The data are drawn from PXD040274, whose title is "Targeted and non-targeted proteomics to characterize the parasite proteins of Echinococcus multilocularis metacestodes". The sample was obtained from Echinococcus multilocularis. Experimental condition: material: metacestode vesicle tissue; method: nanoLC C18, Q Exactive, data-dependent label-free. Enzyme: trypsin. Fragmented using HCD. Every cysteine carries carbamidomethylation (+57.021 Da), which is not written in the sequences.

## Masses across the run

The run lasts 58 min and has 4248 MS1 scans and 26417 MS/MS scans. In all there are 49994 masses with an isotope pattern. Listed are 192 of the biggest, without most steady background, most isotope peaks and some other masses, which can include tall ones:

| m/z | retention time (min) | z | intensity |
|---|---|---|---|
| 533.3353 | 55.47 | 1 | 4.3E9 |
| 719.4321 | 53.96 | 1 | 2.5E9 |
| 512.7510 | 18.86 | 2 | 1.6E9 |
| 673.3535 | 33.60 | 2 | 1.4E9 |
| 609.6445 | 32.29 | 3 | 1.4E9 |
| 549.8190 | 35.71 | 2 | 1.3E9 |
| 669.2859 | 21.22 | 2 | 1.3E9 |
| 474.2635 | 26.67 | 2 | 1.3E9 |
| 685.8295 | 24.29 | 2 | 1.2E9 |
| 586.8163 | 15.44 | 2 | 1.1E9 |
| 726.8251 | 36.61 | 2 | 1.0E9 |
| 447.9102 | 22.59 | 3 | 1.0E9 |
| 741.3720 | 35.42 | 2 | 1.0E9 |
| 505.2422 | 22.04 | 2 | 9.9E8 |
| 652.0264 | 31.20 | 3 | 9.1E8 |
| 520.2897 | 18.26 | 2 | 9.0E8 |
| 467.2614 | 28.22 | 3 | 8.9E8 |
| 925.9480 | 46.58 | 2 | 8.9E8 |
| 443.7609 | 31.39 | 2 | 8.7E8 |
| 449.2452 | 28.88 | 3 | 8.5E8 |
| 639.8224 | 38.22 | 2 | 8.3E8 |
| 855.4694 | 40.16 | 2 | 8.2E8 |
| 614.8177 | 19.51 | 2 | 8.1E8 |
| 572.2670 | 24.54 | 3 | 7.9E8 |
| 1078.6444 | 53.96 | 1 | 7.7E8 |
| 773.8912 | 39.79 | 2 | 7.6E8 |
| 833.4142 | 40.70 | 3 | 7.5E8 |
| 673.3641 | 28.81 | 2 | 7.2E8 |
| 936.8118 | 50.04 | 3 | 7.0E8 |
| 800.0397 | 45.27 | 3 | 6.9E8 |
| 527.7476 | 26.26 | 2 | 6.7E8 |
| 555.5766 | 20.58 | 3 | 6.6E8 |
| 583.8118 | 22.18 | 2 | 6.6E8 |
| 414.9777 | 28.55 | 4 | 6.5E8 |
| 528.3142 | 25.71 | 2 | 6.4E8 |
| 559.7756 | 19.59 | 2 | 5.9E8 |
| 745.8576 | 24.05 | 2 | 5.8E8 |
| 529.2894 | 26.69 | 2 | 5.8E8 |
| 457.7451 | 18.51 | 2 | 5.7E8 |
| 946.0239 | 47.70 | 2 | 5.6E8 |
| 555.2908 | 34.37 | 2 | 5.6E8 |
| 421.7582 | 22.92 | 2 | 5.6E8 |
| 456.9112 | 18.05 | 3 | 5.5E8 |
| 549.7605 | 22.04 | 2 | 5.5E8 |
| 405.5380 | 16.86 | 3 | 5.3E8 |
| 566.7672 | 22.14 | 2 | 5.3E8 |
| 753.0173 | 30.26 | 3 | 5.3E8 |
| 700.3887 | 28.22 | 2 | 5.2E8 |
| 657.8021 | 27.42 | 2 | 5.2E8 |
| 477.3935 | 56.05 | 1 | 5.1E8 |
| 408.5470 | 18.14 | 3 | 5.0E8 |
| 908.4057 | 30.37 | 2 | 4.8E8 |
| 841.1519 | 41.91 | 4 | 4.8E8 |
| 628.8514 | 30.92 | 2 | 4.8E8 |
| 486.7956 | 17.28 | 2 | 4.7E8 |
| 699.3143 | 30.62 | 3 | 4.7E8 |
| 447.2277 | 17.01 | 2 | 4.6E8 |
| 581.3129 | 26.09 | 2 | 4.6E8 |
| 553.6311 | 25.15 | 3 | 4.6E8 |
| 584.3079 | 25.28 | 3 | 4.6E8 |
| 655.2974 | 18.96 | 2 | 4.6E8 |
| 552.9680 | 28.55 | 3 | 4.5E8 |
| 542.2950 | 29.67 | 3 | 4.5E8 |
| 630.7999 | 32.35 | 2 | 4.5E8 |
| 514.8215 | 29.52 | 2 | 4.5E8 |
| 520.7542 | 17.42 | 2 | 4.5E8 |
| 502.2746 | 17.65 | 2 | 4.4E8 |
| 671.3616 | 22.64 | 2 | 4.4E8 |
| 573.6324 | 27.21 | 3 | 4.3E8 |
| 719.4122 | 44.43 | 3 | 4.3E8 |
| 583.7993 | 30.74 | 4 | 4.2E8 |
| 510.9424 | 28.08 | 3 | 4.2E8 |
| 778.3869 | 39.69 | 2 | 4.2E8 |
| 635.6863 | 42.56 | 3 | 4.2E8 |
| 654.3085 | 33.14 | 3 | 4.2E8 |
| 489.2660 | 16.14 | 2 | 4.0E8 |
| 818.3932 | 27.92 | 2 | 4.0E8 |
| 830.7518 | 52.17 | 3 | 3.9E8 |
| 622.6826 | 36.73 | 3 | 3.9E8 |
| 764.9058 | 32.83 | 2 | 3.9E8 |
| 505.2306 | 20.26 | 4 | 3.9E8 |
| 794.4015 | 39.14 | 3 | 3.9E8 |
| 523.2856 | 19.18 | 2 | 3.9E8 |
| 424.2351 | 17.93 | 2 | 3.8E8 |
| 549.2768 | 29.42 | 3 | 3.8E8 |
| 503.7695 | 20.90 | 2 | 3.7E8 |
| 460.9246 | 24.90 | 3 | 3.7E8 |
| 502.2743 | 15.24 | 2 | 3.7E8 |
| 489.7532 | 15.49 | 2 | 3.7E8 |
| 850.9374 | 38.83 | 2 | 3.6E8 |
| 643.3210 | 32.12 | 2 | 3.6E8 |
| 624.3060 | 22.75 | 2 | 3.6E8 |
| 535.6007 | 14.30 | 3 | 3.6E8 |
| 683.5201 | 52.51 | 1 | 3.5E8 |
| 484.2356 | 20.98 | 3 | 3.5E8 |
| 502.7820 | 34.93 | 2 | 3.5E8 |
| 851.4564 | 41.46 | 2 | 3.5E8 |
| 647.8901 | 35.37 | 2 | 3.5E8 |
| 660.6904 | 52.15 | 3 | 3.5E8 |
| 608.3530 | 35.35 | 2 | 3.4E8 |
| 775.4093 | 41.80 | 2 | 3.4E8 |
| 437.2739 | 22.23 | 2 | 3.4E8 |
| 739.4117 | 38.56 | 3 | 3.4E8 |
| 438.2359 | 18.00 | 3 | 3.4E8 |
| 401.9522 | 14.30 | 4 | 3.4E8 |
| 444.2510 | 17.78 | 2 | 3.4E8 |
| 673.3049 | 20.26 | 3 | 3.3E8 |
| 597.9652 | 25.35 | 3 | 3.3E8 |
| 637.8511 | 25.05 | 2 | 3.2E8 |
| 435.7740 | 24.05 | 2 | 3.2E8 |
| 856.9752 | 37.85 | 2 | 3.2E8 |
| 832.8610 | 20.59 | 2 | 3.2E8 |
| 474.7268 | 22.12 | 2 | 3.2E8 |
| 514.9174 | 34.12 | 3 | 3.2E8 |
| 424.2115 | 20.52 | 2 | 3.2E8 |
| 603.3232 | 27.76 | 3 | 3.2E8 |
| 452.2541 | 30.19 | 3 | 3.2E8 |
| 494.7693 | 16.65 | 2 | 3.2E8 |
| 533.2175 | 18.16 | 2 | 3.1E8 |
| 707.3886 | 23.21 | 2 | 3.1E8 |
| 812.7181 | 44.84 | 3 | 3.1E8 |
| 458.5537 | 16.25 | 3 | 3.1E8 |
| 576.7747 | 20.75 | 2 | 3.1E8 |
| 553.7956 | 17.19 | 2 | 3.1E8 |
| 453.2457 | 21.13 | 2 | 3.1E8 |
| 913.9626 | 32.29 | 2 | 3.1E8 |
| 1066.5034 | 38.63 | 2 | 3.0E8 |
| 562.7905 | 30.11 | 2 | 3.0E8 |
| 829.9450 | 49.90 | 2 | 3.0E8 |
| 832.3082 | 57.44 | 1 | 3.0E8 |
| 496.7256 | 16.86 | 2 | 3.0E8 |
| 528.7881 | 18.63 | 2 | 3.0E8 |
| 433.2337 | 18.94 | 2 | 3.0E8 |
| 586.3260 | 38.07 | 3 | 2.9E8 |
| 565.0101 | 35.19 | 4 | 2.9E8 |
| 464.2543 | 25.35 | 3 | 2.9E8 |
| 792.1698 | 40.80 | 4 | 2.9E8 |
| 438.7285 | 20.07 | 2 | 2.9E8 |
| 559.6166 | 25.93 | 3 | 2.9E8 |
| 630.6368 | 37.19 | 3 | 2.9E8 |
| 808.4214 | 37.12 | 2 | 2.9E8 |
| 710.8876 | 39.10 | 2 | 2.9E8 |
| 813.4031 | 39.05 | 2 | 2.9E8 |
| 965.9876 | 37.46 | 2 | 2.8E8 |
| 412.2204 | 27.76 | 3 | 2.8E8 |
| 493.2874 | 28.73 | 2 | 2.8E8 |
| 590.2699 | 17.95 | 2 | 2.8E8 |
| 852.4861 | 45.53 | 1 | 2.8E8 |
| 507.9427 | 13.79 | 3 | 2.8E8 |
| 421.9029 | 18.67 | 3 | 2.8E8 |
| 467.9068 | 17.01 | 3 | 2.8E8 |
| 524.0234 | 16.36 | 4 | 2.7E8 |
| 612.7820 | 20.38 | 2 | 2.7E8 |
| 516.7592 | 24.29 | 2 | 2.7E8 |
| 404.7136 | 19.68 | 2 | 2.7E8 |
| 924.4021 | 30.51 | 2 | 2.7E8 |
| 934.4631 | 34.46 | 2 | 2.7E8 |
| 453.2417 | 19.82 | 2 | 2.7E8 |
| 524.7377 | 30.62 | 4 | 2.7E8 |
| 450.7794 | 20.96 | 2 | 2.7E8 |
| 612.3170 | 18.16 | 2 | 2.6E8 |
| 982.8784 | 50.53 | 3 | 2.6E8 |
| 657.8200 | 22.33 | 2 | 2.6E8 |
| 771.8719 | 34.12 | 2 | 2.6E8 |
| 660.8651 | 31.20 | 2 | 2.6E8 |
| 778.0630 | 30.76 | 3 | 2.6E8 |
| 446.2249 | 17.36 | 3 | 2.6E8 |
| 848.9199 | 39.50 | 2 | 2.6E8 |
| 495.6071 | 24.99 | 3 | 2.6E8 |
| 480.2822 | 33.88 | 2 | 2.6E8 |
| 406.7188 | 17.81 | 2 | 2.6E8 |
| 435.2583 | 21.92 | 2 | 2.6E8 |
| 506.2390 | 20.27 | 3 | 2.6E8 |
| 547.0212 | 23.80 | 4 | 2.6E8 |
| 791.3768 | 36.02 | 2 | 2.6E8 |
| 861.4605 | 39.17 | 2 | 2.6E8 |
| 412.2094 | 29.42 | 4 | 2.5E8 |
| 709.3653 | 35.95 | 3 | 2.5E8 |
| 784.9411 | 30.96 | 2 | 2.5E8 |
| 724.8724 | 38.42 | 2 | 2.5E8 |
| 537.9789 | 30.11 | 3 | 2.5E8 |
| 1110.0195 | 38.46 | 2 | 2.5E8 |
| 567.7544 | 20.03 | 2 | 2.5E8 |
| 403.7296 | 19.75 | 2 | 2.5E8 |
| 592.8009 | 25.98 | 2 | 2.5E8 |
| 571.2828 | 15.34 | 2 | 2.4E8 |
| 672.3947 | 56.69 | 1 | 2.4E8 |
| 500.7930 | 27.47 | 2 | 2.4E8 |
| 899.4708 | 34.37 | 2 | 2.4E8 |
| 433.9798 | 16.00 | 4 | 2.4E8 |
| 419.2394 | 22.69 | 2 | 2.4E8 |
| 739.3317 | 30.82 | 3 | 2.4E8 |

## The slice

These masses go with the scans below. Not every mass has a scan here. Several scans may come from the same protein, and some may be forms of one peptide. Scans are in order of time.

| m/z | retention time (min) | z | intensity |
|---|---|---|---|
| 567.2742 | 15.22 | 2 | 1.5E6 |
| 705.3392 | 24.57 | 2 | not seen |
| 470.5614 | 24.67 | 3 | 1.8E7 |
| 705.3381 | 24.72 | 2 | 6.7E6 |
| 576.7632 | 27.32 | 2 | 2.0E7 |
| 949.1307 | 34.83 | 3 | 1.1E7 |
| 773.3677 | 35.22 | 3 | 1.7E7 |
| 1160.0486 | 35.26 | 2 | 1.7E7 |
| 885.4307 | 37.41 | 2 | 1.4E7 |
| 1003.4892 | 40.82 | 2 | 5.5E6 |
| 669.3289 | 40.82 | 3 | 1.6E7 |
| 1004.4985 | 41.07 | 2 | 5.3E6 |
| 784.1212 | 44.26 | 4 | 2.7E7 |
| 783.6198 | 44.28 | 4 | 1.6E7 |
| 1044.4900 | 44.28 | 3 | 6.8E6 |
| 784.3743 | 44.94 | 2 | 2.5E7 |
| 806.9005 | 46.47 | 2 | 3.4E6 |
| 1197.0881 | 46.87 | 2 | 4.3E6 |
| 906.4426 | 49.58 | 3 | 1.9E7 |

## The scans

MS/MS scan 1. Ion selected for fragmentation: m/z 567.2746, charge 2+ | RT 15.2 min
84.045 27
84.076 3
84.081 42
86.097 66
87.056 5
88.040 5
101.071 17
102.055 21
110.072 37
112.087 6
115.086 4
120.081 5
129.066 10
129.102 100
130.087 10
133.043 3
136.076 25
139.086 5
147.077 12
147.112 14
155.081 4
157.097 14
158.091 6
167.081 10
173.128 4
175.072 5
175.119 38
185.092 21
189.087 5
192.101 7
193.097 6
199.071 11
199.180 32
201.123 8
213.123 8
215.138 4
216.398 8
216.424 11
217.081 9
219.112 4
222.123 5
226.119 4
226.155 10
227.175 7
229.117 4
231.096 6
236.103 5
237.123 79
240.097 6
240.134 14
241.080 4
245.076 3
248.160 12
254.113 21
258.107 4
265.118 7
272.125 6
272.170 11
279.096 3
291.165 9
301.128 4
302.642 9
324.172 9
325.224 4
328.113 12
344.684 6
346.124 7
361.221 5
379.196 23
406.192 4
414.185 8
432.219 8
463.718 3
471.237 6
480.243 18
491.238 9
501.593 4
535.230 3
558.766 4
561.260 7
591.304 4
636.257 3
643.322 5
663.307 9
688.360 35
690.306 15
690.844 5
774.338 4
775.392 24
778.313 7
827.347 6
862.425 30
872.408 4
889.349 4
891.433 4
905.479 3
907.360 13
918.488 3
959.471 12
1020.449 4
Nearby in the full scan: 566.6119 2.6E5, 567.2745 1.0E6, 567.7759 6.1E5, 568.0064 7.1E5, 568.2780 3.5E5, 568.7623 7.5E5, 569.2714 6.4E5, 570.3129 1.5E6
Candidate: SSPSSPTESVR
Probability: 99%
From: Arf GAP with coiled coil ANK repeat and PH (EmuJ_000969700, A0A068YI91)
Ion assignments: 175.12 = y1 | 361.22 = y3 | 591.30 = y5 | 688.36 = y6 | 344.68 = y6^2+ | 775.39 = y7 | 862.43 = y8 | 959.47 = y9 | 480.24 = y9^2+ | 175.07 = b2 | 272.13 = b3 | 158.09 = y1-17 | 379.20 = y7-18^2+ | 471.24 = y9-18^2+ | 254.11 = b3-18 | 147.08 = a2 | 558.77 = precursor-17^2+ | 84.05 = E-18 immonium | 102.06 = E immonium | 112.09 = R-17 immonium

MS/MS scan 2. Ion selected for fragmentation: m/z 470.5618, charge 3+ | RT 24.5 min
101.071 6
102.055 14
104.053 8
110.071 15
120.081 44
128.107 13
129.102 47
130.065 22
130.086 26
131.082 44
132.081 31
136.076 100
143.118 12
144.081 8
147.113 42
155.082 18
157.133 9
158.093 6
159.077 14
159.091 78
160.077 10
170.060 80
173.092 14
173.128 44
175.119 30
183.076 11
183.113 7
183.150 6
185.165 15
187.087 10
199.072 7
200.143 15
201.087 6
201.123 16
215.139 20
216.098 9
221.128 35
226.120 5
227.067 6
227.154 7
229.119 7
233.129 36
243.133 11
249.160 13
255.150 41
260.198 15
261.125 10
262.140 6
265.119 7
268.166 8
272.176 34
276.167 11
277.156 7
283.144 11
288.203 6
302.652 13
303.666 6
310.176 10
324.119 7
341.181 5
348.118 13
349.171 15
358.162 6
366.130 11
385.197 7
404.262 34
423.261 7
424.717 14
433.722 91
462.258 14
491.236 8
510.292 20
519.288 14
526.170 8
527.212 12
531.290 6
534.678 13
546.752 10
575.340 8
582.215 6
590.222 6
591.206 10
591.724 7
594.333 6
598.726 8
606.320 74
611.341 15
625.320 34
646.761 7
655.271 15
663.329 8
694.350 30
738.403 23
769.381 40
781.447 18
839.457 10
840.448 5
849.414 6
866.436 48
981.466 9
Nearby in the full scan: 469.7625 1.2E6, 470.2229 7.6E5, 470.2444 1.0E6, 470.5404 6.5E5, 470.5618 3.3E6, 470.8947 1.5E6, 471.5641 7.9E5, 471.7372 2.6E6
Candidate: WLEDPYSDKTR
Probability: 99%
From: Prolyl endopeptidase (A0A068YA74)
Ion assignments: 175.12 = y1 | 276.17 = y2 | 404.26 = y3 | 519.29 = y4 | 606.32 = y5 | 303.67 = y5^2+ | 769.38 = y6 | 385.20 = y6^2+ | 866.44 = y7 | 433.72 = y7^2+ | 981.47 = y8 | 491.24 = y8^2+ | 158.09 = y1-17 | 849.41 = y7-17 | 424.72 = y7-18^2+ | 546.75 = y9-18^2+ | 272.18 = a2 | 348.12 = int(YSD-18) | 358.16 = int(LED) | 366.13 = int(YSD) | 102.06 = E immonium | 136.08 = Y immonium | 159.09 = W immonium
Likely co-fragmented peptide: SAGITSLYK, 2+, precursor 470.26. Ions: 147.11 = y1 | 159.08 = b2 | 216.10 = b3 | 310.18 = y2 | 423.26 = y3 | 510.29 = y4 | 611.34 = y5 | 781.45 = y7

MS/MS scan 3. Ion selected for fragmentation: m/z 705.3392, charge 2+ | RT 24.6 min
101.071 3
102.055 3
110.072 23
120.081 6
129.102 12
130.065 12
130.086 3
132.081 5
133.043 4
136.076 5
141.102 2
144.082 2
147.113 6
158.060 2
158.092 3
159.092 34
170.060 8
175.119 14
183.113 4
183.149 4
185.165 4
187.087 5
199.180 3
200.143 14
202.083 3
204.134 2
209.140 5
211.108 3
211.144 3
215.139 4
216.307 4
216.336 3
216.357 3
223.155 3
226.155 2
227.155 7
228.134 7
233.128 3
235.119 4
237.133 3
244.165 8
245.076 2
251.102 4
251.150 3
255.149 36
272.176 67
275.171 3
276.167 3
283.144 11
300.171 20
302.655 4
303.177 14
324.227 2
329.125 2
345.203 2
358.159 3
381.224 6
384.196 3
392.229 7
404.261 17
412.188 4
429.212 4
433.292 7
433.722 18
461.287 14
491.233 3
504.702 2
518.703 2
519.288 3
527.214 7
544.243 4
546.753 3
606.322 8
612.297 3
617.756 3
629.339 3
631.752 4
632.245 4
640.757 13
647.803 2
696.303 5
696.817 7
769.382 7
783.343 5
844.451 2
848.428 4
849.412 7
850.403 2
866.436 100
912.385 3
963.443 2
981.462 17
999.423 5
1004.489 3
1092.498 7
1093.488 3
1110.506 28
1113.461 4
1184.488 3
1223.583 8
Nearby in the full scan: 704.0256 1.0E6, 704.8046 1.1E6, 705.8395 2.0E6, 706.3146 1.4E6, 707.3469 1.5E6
The same neutral mass as scan 2, in a different charge state and at about the same time. The peaks in common include scan 2's y3, y4, y5, y6, y7, y7^2+, y8 and y8^2+.
Candidate: WLEDPYSDKTR
Probability: 99%
From: Prolyl endopeptidase (A0A068YA74)
Ion assignments: 175.12 = y1 | 276.17 = y2 | 404.26 = y3 | 519.29 = y4 | 606.32 = y5 | 769.38 = y6 | 866.44 = y7 | 433.72 = y7^2+ | 981.46 = y8 | 491.23 = y8^2+ | 1110.51 = y9 | 1223.58 = y10 | 612.30 = y10^2+ | 300.17 = b2 | 429.21 = b3 | 544.24 = b4 | 158.09 = y1-17 | 848.43 = y7-18 | 849.41 = y7-17 | 963.44 = y8-18 | 1092.50 = y9-18 | 1093.49 = y9-17 | 546.75 = y9-18^2+ | 272.18 = a2 | 696.82 = precursor-17^2+ | 245.08 = int(ED) | 251.10 = int(YS) | 358.16 = int(LED) | 102.06 = E immonium | 136.08 = Y immonium | 159.09 = W immonium

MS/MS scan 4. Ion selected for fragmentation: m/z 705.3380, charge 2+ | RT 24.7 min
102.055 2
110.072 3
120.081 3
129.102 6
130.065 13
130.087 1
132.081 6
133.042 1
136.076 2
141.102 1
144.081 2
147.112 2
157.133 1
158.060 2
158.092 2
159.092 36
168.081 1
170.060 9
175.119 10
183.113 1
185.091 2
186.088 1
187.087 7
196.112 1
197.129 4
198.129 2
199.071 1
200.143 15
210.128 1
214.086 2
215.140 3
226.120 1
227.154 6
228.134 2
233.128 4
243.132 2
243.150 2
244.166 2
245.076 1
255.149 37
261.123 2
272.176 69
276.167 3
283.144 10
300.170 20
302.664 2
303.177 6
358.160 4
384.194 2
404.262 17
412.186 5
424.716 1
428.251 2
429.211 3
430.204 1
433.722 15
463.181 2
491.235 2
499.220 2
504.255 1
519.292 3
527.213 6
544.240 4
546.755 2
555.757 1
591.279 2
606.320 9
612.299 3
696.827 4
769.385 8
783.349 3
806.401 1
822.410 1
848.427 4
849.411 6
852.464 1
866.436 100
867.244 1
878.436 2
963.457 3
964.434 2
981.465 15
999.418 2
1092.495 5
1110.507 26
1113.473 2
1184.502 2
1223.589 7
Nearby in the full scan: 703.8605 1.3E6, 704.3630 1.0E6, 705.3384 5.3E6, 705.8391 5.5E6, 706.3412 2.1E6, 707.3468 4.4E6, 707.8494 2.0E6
The same neutral mass as scan 2, at another charge and at about the same time. Shared peaks include that scan's y3, y4, y5, y6, y7, y7^2+, y8 and y8^2+.
Candidate: WLEDPYSDKTR
Probability: 99%
From: Prolyl endopeptidase (A0A068YA74)
Ion assignments: 175.12 = y1 | 276.17 = y2 | 404.26 = y3 | 519.29 = y4 | 606.32 = y5 | 769.39 = y6 | 866.44 = y7 | 433.72 = y7^2+ | 981.47 = y8 | 491.24 = y8^2+ | 1110.51 = y9 | 555.76 = y9^2+ | 1223.59 = y10 | 612.30 = y10^2+ | 300.17 = b2 | 429.21 = b3 | 544.24 = b4 | 158.09 = y1-17 | 848.43 = y7-18 | 849.41 = y7-17 | 424.72 = y7-18^2+ | 963.46 = y8-18 | 964.43 = y8-17 | 1092.50 = y9-18 | 546.76 = y9-18^2+ | 272.18 = a2 | 696.83 = precursor-17^2+ | 215.14 = int(LE-28) | 233.13 = int(PY-28) | 243.13 = int(LE) | 245.08 = int(ED) | 261.12 = int(PY) | 358.16 = int(LED) | 463.18 = int(DPYS) | 591.28 = int(PYSDK) | 102.06 = E immonium | 136.08 = Y immonium | 159.09 = W immonium

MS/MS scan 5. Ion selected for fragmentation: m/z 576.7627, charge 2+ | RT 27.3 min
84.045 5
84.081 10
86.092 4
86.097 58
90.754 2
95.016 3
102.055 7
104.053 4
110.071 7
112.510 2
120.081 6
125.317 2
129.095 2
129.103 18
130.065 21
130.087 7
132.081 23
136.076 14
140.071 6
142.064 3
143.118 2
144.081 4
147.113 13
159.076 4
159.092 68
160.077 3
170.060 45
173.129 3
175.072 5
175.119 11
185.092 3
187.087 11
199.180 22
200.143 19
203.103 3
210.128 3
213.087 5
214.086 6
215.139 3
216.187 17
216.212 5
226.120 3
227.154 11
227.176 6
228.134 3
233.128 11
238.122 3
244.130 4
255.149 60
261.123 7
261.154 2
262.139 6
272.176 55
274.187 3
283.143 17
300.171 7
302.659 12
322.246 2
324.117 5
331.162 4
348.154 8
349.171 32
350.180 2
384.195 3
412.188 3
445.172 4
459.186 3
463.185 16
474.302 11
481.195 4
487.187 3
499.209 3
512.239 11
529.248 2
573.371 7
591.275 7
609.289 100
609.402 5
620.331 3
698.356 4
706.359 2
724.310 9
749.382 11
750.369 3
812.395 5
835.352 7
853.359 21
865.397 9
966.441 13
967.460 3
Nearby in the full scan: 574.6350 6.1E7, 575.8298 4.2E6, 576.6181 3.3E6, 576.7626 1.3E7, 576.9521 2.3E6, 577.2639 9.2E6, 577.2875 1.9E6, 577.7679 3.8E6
Compared with scan 4, this peptide measures about 257.15 Da lighter. The peaks in common include that scan's b2. Moved by the same mass: scan 4's y3 to 147.11 (y1 here), y4 to 262.14 (y2 here), y5 to 349.17 (y3 here), y6 to 512.24 (y4 here), y7 to 609.29 (y5 here).
Candidate: WLEDPYSDK
Probability: 99%
From: Prolyl endopeptidase (A0A068YA74)
Ion assignments: 147.11 = y1 | 262.14 = y2 | 349.17 = y3 | 512.24 = y4 | 609.29 = y5 | 724.31 = y6 | 853.36 = y7 | 966.44 = y8 | 300.17 = b2 | 129.10 = y1-18 | 130.09 = y1-17 | 244.13 = y2-18 | 331.16 = y3-18 | 591.28 = y5-18 | 835.35 = y7-18 | 272.18 = a2 | 185.09 = int(DP-28) | 213.09 = int(DP) | 233.13 = int(PY-28) | 261.12 = int(PY) | 348.15 = int(PYS) | 463.19 = int(DPYS) | 84.05 = E-18 immonium | 84.08 = K-17 immonium | 86.10 = L/I immonium | 102.06 = E immonium | 136.08 = Y immonium | 159.09 = W immonium

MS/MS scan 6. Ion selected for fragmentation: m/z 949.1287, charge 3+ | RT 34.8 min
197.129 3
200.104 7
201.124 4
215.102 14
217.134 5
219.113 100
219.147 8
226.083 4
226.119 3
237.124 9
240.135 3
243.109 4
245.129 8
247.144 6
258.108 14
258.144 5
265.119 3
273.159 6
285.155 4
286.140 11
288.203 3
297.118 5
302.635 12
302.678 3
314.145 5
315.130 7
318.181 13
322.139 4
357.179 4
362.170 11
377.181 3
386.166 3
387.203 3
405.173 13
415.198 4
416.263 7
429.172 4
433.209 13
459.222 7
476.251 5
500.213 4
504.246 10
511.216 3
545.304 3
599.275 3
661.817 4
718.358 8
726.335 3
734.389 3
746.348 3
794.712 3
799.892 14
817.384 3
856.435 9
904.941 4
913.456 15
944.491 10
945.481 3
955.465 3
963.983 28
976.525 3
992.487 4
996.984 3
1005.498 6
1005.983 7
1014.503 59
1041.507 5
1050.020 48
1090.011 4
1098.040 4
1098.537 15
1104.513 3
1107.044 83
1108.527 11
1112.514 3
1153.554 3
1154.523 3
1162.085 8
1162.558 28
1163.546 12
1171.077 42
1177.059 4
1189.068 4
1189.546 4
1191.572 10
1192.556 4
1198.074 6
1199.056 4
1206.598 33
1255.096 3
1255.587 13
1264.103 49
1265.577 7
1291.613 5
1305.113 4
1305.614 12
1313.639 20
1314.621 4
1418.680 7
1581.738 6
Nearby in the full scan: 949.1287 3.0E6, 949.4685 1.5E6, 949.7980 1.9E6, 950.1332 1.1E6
Candidate: AFVDAQNATTNLYLNSCPYREQIR via the M+1 peak
Probability: 99%
From: Prolyl endopeptidase (A0A068YA74)
Ion assignments: 288.20 = y2 | 416.26 = y3 | 545.30 = y4 | 273.16 = y4^2+ | 661.82 = y10^2+ | 718.36 = y11^2+ | 799.89 = y12^2+ | 856.44 = y13^2+ | 913.46 = y14^2+ | 963.98 = y15^2+ | 1014.50 = y16^2+ | 1050.02 = y17^2+ | 1107.04 = y18^2+ | 1171.08 = y19^2+ | 1206.60 = y20^2+ | 1264.10 = y21^2+ | 1313.64 = y22^2+ | 219.11 = b2 | 318.18 = b3 | 433.21 = b4 | 504.25 = b5 | 746.35 = b7 | 817.38 = b8 | 944.49 = y7-17 | 1418.68 = y11-17 | 1581.74 = y12-17 | 904.94 = y14-17^2+ | 955.47 = y15-17^2+ | 1005.50 = y16-18^2+ | 1005.98 = y16-17^2+ | 1041.51 = y17-17^2+ | 1098.04 = y18-18^2+ | 1098.54 = y18-17^2+ | 1162.56 = y19-17^2+ | 1198.07 = y20-17^2+ | 1255.10 = y21-18^2+ | 1255.59 = y21-17^2+ | 415.20 = b4-18 | 476.25 = a5 | 200.10 = int(AQ) | 215.10 = int(VD) | 219.15 = int(FV-28) | 243.11 = int(QN) | 247.14 = int(FV) | 258.11 = int(EQ) | 286.14 = int(VDA) | 314.15 = int(AQN) | 315.13 = int(DAQ) | 362.17 = int(FVD) | 429.17 = int(DAQN)

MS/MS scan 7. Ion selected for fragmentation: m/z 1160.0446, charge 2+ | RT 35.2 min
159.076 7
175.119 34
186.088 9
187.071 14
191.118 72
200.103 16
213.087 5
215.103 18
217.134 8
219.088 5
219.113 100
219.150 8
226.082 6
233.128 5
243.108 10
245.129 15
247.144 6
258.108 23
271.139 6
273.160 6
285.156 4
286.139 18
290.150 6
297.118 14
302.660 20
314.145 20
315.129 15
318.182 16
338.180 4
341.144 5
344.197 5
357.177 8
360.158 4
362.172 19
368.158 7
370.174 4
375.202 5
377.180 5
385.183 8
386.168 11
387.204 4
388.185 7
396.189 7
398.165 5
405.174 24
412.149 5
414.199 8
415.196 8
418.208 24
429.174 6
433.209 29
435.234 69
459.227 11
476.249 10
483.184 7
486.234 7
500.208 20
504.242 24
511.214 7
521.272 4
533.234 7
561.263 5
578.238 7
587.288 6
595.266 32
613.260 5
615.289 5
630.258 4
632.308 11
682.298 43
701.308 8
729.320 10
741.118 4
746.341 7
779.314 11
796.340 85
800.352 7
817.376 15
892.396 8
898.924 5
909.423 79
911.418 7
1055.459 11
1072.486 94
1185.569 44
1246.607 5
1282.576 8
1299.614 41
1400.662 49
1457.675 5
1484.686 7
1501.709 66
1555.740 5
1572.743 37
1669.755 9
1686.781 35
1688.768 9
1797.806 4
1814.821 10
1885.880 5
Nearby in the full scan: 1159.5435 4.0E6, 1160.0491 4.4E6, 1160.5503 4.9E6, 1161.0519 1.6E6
Candidate: AFVDAQNATTNLYLNSCPYR via the M+1 peak
Probability: 99%
From: Prolyl endopeptidase (A0A068YA74)
Ion assignments: 175.12 = y1 | 338.18 = y2 | 435.23 = y3 | 595.27 = y4 | 682.30 = y5 | 796.34 = y6 | 909.42 = y7 | 1072.49 = y8 | 1185.57 = y9 | 1299.61 = y10 | 1400.66 = y11 | 1501.71 = y12 | 1572.74 = y13 | 1686.78 = y14 | 1885.88 = y16 | 219.11 = b2 | 318.18 = b3 | 433.21 = b4 | 504.24 = b5 | 632.31 = b6 | 746.34 = b7 | 817.38 = b8 | 1246.61 = b12 | 418.21 = y3-17 | 578.24 = y4-17 | 779.31 = y6-17 | 892.40 = y7-17 | 1055.46 = y8-17 | 1282.58 = y10-17 | 1484.69 = y12-17 | 1669.76 = y14-17 | 1797.81 = y15-17 | 898.92 = y15-18^2+ | 415.20 = b4-18 | 486.23 = b5-18 | 729.32 = b7-17 | 800.35 = b8-17 | 191.12 = a2 | 476.25 = a5 | 159.08 = int(DA-28) | 186.09 = int(NA) | 187.07 = int(DA) | 200.10 = int(AQ) | 215.10 = int(VD) | 219.15 = int(FV-28) | 243.11 = int(QN) | 247.14 = int(FV) | 286.14 = int(VDA) | 314.15 = int(AQN) | 315.13 = int(DAQ) | 362.17 = int(FVD) | 385.18 = int(AQNA) | 388.19 = int(NATT) | 414.20 = int(VDAQ) | 429.17 = int(DAQN)

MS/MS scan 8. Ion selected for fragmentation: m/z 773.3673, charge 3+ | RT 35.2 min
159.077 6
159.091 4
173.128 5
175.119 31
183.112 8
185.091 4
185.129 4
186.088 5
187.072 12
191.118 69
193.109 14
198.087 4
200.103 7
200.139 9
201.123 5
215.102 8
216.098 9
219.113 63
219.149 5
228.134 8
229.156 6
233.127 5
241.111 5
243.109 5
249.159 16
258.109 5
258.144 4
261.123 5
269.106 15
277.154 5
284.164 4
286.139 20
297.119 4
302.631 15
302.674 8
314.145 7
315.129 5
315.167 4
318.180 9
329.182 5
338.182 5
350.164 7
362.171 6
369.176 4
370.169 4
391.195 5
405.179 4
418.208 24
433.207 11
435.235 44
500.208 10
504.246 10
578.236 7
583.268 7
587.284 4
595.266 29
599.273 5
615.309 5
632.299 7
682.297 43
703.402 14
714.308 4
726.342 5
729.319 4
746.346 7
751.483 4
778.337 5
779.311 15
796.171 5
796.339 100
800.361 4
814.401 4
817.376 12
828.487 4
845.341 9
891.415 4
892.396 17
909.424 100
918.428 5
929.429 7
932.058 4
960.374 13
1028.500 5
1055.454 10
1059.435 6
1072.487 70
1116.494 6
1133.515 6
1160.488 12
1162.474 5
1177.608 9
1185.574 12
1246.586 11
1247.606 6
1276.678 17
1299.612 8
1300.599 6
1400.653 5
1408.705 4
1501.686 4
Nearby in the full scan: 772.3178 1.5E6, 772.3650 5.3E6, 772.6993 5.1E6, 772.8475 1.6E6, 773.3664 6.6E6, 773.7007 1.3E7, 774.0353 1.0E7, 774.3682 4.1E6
Candidate: AFVDAQNATTNLYLNSCPYR
Probability: 99%
From: Prolyl endopeptidase (A0A068YA74)
Ion assignments: 175.12 = y1 | 338.18 = y2 | 435.24 = y3 | 595.27 = y4 | 682.30 = y5 | 796.34 = y6 | 909.42 = y7 | 1072.49 = y8 | 1185.57 = y9 | 1299.61 = y10 | 1400.65 = y11 | 219.11 = b2 | 318.18 = b3 | 433.21 = b4 | 504.25 = b5 | 632.30 = b6 | 746.35 = b7 | 817.38 = b8 | 918.43 = b9 | 1133.52 = b11 | 418.21 = y3-17 | 578.24 = y4-17 | 778.34 = y6-18 | 779.31 = y6-17 | 891.42 = y7-18 | 892.40 = y7-17 | 1055.45 = y8-17 | 729.32 = b7-17 | 800.36 = b8-17 | 1116.49 = b11-17 | 191.12 = a2 | 159.08 = int(DA-28) | 186.09 = int(NA) | 187.07 = int(DA) | 198.09 = int(TN-18) | 200.10 = int(AQ) | 200.14 = int(NL-28) | 215.10 = int(VD) | 216.10 = int(TN) | 228.13 = int(NL) | 233.13 = int(PY-28) | 243.11 = int(QN) | 249.16 = int(LY-28) | 261.12 = int(PY) | 277.15 = int(LY) | 286.14 = int(VDA) | 314.15 = int(AQN) | 315.13 = int(DAQ) | 315.17 = int(LNS) | 329.18 = int(TNL) | 362.17 = int(FVD) | 391.20 = int(NLY)

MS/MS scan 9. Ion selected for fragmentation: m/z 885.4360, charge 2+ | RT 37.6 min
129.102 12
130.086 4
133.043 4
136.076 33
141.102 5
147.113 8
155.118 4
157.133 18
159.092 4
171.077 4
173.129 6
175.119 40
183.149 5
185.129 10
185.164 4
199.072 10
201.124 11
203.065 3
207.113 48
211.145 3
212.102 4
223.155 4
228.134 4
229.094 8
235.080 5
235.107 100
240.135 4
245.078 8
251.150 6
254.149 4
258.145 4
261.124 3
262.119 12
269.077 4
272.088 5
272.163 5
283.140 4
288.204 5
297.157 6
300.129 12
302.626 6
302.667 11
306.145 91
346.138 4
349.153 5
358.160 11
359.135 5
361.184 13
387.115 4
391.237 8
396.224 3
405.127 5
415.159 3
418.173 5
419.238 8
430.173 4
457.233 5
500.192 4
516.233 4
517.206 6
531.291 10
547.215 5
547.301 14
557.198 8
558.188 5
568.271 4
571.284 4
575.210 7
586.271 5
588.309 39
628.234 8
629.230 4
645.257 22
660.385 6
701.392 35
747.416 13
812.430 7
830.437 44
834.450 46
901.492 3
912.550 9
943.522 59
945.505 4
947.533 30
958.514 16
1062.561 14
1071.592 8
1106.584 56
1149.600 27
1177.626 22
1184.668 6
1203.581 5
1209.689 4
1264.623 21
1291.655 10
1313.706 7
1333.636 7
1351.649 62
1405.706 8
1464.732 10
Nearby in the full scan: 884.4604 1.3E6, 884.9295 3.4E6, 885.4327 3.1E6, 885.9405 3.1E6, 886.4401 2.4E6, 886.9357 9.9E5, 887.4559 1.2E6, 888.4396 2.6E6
Candidate: AYAISDSDISSIQMLR
Probability: 90%
From: Arp2/3 complex 34 kDa subunit (EmuJ_000359700, A0A068Y321)
Ion assignments: 175.12 = y1 | 288.20 = y2 | 547.30 = y4 | 660.39 = y5 | 747.42 = y6 | 834.45 = y7 | 947.53 = y8 | 1062.56 = y9 | 1149.60 = y10 | 1264.62 = y11 | 1464.73 = y13 | 235.11 = b2 | 306.15 = b3 | 1333.64 = b13-18 | 207.11 = a2 | 157.13 = int(AI-28) | 173.13 = int(IS-28) | 185.13 = int(AI) | 201.12 = int(IS) | 203.07 = int(SD) | 254.15 = int(AIS-18) | 272.16 = int(AIS) | 405.13 = int(SDSD) | 136.08 = Y immonium

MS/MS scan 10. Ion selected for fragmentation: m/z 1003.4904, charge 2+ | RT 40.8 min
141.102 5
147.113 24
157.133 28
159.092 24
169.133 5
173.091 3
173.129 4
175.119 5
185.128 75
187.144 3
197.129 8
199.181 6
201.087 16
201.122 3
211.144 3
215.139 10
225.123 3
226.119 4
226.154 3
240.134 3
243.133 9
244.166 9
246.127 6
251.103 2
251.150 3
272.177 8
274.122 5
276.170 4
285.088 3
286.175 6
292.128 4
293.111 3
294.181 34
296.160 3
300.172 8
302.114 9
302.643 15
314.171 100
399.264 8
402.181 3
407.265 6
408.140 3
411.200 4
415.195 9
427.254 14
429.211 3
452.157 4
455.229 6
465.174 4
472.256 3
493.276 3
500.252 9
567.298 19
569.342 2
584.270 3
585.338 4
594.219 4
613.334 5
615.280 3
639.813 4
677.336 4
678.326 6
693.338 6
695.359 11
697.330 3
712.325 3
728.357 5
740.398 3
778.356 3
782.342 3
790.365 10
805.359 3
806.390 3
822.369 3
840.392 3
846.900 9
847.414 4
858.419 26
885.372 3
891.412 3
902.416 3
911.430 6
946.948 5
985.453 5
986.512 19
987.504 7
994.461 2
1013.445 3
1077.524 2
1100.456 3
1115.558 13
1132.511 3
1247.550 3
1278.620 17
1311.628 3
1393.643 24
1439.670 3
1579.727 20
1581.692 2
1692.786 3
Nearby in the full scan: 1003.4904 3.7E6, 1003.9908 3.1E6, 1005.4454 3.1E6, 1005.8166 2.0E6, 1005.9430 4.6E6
Candidate: IAELWDYEKYQCIFK
Probability: 99%
From: Prolyl endopeptidase (A0A068YA74)
Ion assignments: 147.11 = y1 | 294.18 = y2 | 407.27 = y3 | 567.30 = y4 | 695.36 = y5 | 858.42 = y6 | 986.51 = y7 | 1115.56 = y8 | 1278.62 = y9 | 639.81 = y9^2+ | 1393.64 = y10 | 697.33 = y10^2+ | 1579.73 = y11 | 790.37 = y11^2+ | 846.90 = y12^2+ | 911.43 = y13^2+ | 946.95 = y14^2+ | 185.13 = b2 | 314.17 = b3 | 427.25 = b4 | 613.33 = b5 | 728.36 = b6 | 1311.63 = b10 | 1439.67 = b11 | 276.17 = y2-18 | 678.33 = y5-17 | 902.42 = y13-18^2+ | 296.16 = b3-18 | 1581.69 = b12-18 | 157.13 = a2 | 286.18 = a3 | 585.34 = a5 | 173.09 = int(AE-28) | 201.09 = int(AE) | 215.14 = int(EL-28) | 225.12 = int(EL-18) | 243.13 = int(EL) | 246.13 = int(CI-28) | 272.18 = int(LW-28) | 274.12 = int(CI) | 292.13 = int(YQ) | 293.11 = int(YE) | 300.17 = int(LW) | 302.11 = int(WD) | 402.18 = int(QCI) | 408.14 = int(DYE) | 411.20 = int(ELW-18) | 415.20 = int(LWD) | 429.21 = int(ELW) | 452.16 = int(YQC) | 465.17 = int(WDY) | 500.25 = int(AELW) | 584.27 = int(YEKY) | 594.22 = int(WDYE) | 159.09 = W immonium

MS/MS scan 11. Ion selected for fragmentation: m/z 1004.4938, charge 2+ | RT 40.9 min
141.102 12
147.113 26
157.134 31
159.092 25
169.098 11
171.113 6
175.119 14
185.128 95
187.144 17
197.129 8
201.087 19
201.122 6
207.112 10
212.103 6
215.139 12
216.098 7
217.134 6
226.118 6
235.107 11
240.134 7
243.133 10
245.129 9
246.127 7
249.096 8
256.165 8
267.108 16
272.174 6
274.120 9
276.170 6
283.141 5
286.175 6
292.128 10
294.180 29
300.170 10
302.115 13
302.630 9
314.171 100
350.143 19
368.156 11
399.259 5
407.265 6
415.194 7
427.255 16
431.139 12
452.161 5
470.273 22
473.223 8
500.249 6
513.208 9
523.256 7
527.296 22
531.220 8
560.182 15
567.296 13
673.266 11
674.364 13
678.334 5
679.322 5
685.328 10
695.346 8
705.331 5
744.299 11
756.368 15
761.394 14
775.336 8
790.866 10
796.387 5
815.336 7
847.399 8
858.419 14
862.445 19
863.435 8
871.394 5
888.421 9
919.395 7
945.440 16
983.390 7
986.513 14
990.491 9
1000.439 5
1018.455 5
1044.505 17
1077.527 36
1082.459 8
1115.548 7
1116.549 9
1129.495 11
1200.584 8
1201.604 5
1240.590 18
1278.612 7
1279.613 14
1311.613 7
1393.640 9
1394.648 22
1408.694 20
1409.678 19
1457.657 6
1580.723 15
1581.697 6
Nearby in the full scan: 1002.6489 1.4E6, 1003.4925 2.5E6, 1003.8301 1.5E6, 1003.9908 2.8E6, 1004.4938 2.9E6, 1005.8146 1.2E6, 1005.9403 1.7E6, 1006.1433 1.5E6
Candidate: IAELWDYEKYQCIFK via the M+2 peak
Probability: 99%
From: Prolyl endopeptidase (A0A068YA74)
Ion assignments: 147.11 = y1 | 294.18 = y2 | 407.27 = y3 | 567.30 = y4 | 858.42 = y6 | 986.51 = y7 | 1115.55 = y8 | 1278.61 = y9 | 1393.64 = y10 | 185.13 = b2 | 314.17 = b3 | 427.26 = b4 | 1311.61 = b10 | 276.17 = y2-18 | 678.33 = y5-17 | 1581.70 = b12-18 | 157.13 = a2 | 286.18 = a3 | 399.26 = a4 | 415.19 = int(LWD) | 452.16 = int(YQC) | 500.25 = int(AELW) | 159.09 = W immonium | 1116.55 = y8 M+1 | 1279.61 = y9 M+1 | 1394.65 = y10 M+1

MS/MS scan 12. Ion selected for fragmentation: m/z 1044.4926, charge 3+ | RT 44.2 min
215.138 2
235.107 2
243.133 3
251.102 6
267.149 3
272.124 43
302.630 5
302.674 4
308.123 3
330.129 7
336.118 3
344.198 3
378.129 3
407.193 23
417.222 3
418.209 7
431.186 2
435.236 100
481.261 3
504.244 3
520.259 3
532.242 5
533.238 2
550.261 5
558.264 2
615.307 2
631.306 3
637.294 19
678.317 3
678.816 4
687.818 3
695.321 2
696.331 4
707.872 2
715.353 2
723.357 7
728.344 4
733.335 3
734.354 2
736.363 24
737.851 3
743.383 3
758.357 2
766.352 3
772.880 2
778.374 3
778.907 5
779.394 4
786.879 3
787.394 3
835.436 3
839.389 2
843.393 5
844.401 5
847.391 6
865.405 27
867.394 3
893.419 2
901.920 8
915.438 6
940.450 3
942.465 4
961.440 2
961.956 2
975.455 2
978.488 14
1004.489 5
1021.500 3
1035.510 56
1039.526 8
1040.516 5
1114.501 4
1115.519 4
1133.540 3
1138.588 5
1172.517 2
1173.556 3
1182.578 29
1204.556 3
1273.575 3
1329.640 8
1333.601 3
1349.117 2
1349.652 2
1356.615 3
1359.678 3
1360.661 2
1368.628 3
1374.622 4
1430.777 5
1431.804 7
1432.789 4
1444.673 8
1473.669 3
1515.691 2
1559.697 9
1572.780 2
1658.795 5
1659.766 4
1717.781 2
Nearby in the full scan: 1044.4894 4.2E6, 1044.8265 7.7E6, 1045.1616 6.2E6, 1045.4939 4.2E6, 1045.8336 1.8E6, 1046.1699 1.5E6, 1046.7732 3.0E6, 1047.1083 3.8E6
Candidate: VGDYPVFHKDDTVVDDFFGLEVSDPYR
Probability: 99%
From: Prolyl endopeptidase (A0A068YA74)
Ion assignments: 435.24 = y3 | 550.26 = y4 | 637.29 = y5 | 736.36 = y6 | 865.41 = y7 | 978.49 = y8 | 1035.51 = y9 | 1182.58 = y10 | 1329.64 = y11 | 1444.67 = y12 | 1559.70 = y13 | 272.12 = b3 | 532.24 = b5 | 631.31 = b6 | 778.37 = b7 | 915.44 = b8 | 1273.58 = b11 | 1374.62 = b12 | 687.82 = b12^2+ | 1572.78 = b14 | 786.88 = b14^2+ | 844.40 = b15^2+ | 901.92 = b16^2+ | 975.46 = b17^2+ | 1349.12 = b24^2+ | 417.22 = y3-18 | 418.21 = y3-17 | 533.24 = y4-17 | 847.39 = y7-18 | 1356.62 = b12-18 | 678.82 = b12-18^2+ | 728.34 = b13-18^2+ | 504.24 = a5 | 215.14 = int(LE-28) | 243.13 = int(LE) | 330.13 = int(VDD) | 336.12 = int(GDY) | 344.20 = int(PVF) | 378.13 = int(DDF)

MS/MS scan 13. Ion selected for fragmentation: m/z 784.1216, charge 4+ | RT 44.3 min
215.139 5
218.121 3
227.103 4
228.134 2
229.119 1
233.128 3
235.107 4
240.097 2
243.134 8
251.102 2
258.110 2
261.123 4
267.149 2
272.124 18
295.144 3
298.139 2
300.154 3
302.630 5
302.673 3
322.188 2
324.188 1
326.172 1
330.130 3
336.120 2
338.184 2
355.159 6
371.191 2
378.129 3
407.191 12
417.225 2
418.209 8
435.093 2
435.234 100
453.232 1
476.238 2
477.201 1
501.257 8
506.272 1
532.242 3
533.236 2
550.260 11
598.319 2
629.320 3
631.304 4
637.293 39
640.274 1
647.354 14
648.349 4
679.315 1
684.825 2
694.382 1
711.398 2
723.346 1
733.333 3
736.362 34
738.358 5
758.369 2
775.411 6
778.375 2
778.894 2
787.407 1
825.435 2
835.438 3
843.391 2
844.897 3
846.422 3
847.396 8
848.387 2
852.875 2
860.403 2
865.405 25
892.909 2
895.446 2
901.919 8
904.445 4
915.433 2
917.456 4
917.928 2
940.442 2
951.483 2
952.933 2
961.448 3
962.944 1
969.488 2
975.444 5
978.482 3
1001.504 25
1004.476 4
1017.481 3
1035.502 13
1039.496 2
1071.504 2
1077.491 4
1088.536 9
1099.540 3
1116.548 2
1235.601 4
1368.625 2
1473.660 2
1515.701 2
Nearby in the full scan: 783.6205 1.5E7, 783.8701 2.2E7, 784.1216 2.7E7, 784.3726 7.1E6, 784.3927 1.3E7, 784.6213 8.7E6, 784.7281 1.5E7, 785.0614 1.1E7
Candidate: VGDYPVFHKDDTVVDDFFGLEVSDPYR via the M+2 peak
Probability: 99%
From: Prolyl endopeptidase (A0A068YA74)
Ion assignments: 338.18 = y2 | 435.23 = y3 | 218.12 = y3^2+ | 550.26 = y4 | 637.29 = y5 | 736.36 = y6 | 865.41 = y7 | 978.48 = y8 | 1035.50 = y9 | 272.12 = b3 | 532.24 = b5 | 631.30 = b6 | 778.38 = b7 | 915.43 = b8 | 901.92 = b16^2+ | 975.44 = b17^2+ | 1077.49 = b19^2+ | 417.23 = y3-18 | 418.21 = y3-17 | 533.24 = y4-17 | 847.40 = y7-18 | 848.39 = y7-17 | 892.91 = b16-18^2+ | 215.14 = int(LE-28) | 229.12 = int(EV) | 233.13 = int(YP-28) | 243.13 = int(LE) | 261.12 = int(YP) | 267.15 = int(FF-28) | 295.14 = int(FF) | 300.15 = int(GLE) | 330.13 = int(VDD) | 336.12 = int(GDY) | 378.13 = int(DDF) | 477.20 = int(VDDF)

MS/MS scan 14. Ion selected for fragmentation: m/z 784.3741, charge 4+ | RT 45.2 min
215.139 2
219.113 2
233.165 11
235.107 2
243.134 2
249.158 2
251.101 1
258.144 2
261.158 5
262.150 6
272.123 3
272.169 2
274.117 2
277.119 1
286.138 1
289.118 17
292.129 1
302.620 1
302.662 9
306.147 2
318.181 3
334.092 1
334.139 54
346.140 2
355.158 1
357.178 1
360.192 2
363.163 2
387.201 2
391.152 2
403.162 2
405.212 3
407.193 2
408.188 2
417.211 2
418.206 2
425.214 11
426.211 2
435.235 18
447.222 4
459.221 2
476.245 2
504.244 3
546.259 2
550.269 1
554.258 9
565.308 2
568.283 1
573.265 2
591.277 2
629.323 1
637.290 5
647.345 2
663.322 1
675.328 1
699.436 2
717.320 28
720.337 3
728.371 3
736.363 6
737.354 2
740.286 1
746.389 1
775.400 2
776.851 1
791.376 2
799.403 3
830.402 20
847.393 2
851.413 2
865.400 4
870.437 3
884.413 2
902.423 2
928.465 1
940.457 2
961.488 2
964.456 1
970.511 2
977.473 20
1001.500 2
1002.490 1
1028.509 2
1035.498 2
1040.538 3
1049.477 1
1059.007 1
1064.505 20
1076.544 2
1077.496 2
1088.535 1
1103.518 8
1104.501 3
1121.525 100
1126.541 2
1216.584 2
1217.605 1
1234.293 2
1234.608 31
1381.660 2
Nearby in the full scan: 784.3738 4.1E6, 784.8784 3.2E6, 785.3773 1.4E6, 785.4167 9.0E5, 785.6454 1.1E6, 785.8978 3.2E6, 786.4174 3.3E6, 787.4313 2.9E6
Candidate: VGDYPVFHKDDTVVDDFFGLEVSDPYR via the M+3 peak
Probability: 90%
From: Prolyl endopeptidase (A0A068YA74)
Ion assignments: 435.24 = y3 | 550.27 = y4 | 637.29 = y5 | 736.36 = y6 | 865.40 = y7 | 1035.50 = y9 | 272.12 = b3 | 737.35 = b13^2+ | 1077.50 = b19^2+ | 418.21 = y3-17 | 847.39 = y7-18

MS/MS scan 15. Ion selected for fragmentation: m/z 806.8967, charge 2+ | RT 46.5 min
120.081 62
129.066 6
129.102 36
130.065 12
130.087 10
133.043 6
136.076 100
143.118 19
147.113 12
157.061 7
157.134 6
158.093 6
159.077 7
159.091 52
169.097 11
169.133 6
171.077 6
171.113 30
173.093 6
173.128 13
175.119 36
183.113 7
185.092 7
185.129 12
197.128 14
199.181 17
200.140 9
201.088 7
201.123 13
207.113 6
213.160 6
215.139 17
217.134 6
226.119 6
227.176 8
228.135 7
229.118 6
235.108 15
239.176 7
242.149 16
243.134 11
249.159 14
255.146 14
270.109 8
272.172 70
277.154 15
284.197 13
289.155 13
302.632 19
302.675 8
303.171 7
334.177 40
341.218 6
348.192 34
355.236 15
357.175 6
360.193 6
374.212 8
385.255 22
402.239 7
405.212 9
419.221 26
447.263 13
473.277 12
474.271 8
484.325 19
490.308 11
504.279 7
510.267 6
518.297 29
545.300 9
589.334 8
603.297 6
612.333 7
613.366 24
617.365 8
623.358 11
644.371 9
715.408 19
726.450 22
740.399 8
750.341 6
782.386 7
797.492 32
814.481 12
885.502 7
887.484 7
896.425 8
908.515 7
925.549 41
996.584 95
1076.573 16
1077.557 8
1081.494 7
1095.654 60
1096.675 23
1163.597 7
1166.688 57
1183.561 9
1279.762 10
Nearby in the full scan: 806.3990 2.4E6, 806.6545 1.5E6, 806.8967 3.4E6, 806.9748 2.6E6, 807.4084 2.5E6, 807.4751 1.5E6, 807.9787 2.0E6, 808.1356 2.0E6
Candidate: ELWSSLNFMESLR via the M+1 peak
Probability: 65%
From: Arf GAP with coiled coil ANK repeat and PH (EmuJ_000969700, A0A068YI91), if the peptide is right
Ion assignments: 175.12 = y1 | 504.28 = y4 | 782.39 = y6 | 896.43 = y7 | 243.13 = b2 | 158.09 = y1-17 | 215.14 = a2 | 120.08 = F immonium | 159.09 = W immonium

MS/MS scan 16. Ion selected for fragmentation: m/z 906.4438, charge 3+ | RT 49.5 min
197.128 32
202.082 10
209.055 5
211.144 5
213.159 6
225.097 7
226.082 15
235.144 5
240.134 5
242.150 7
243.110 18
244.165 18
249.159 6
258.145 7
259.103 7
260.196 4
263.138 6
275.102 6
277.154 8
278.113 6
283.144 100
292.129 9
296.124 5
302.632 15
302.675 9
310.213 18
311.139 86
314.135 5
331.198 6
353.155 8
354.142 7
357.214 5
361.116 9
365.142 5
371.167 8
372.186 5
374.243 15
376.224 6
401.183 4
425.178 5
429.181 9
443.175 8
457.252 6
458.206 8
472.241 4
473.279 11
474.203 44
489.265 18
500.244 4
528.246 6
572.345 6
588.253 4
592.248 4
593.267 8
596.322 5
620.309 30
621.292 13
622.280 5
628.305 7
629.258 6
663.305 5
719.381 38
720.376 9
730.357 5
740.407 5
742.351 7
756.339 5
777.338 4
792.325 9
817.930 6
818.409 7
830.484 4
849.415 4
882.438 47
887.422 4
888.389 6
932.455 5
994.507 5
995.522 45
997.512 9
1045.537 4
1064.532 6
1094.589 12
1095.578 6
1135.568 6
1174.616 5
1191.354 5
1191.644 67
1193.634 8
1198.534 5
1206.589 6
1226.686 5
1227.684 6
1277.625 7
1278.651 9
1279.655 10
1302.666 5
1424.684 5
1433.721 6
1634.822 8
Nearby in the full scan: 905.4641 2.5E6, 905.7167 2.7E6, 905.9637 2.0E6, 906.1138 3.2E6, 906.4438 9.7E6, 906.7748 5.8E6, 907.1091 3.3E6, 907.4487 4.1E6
Candidate: YFYFYNSGLQNQPVLYVMDNLK via the M+1 peak
Probability: 95%
From: Prolyl endopeptidase (A0A068YA74)
Ion assignments: 260.20 = y2 | 374.24 = y3 | 489.27 = y4 | 620.31 = y5 | 719.38 = y6 | 882.44 = y7 | 995.52 = y8 | 1094.59 = y9 | 1191.64 = y10 | 596.32 = y10^2+ | 311.14 = b2 | 474.20 = b3 | 357.21 = y3-17 | 472.24 = y4-17 | 1174.62 = y10-17 | 1302.67 = y11-17 | 283.14 = a2 | 197.13 = int(PV) | 202.08 = int(NS) | 213.16 = int(VL) | 235.14 = int(YV-28) | 240.13 = int(SGL-18) | 242.15 = int(LQ) | 243.11 = int(QN) | 249.16 = int(LY-28) | 258.15 = int(SGL) | 259.10 = int(NSG) | 263.14 = int(YV) | 277.15 = int(LY) | 278.11 = int(YN) | 310.21 = int(PVL) | 361.12 = int(MDN) | 365.14 = int(YNS) | 371.17 = int(QNQ) | 372.19 = int(NSGL) | 376.22 = int(VLY) | 458.21 = int(FYF) | 473.28 = int(PVLY) | 572.35 = int(PVLYV)

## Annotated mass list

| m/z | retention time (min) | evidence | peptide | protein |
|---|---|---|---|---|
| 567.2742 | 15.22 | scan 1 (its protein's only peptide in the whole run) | SSPSSPTESVR | Arf GAP with coiled coil ANK repeat and PH (A0A068YI91) (rests on one peptide) |
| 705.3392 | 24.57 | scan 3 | WLEDPYSDKTR | Prolyl endopeptidase (A0A068YA74) |
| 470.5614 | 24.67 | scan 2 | WLEDPYSDKTR | Prolyl endopeptidase (A0A068YA74) |
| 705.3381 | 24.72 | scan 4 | WLEDPYSDKTR | Prolyl endopeptidase (A0A068YA74) |
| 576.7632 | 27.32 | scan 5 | WLEDPYSDK | Prolyl endopeptidase (A0A068YA74) |
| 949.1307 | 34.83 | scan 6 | AFVDAQNATTNLYLNSCPYREQIR via the M+1 peak | Prolyl endopeptidase (A0A068YA74) |
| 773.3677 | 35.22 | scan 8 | AFVDAQNATTNLYLNSCPYR | Prolyl endopeptidase (A0A068YA74) |
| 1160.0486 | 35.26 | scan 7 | AFVDAQNATTNLYLNSCPYR via the M+1 peak | Prolyl endopeptidase (A0A068YA74) |
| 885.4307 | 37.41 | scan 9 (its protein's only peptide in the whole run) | AYAISDSDISSIQMLR | Arp2/3 complex 34 kDa subunit (A0A068Y321) (rests on one peptide) |
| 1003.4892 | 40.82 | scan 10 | IAELWDYEKYQCIFK | Prolyl endopeptidase (A0A068YA74) |
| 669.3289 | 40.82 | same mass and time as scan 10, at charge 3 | IAELWDYEKYQCIFK | Prolyl endopeptidase (A0A068YA74) |
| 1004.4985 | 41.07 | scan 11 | IAELWDYEKYQCIFK via the M+2 peak | Prolyl endopeptidase (A0A068YA74) |
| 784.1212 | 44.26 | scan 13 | VGDYPVFHKDDTVVDDFFGLEVSDPYR via the M+2 peak | Prolyl endopeptidase (A0A068YA74) |
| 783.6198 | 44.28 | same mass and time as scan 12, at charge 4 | VGDYPVFHKDDTVVDDFFGLEVSDPYR | Prolyl endopeptidase (A0A068YA74) |
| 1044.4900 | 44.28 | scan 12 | VGDYPVFHKDDTVVDDFFGLEVSDPYR | Prolyl endopeptidase (A0A068YA74) |
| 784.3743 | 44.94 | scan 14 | VGDYPVFHKDDTVVDDFFGLEVSDPYR via the M+3 peak | Prolyl endopeptidase (A0A068YA74) |
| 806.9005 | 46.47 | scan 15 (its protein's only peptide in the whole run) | ELWSSLNFMESLR via the M+1 peak (uncertain) | Arf GAP with coiled coil ANK repeat and PH (A0A068YI91), if the peptide is right (rests on one peptide) |
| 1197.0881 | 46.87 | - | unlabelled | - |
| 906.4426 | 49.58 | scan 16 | YFYFYNSGLQNQPVLYVMDNLK via the M+1 peak | Prolyl endopeptidase (A0A068YA74) |

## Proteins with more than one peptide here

- Scans 2, 3, 4, 5, 6, 7, 8, 10, 11, 12, 13, 14 and 16: 7 peptides of Prolyl endopeptidase (A0A068YA74). These scans cover residues 2-63, 66-80 and 85-106 of its 710 residues.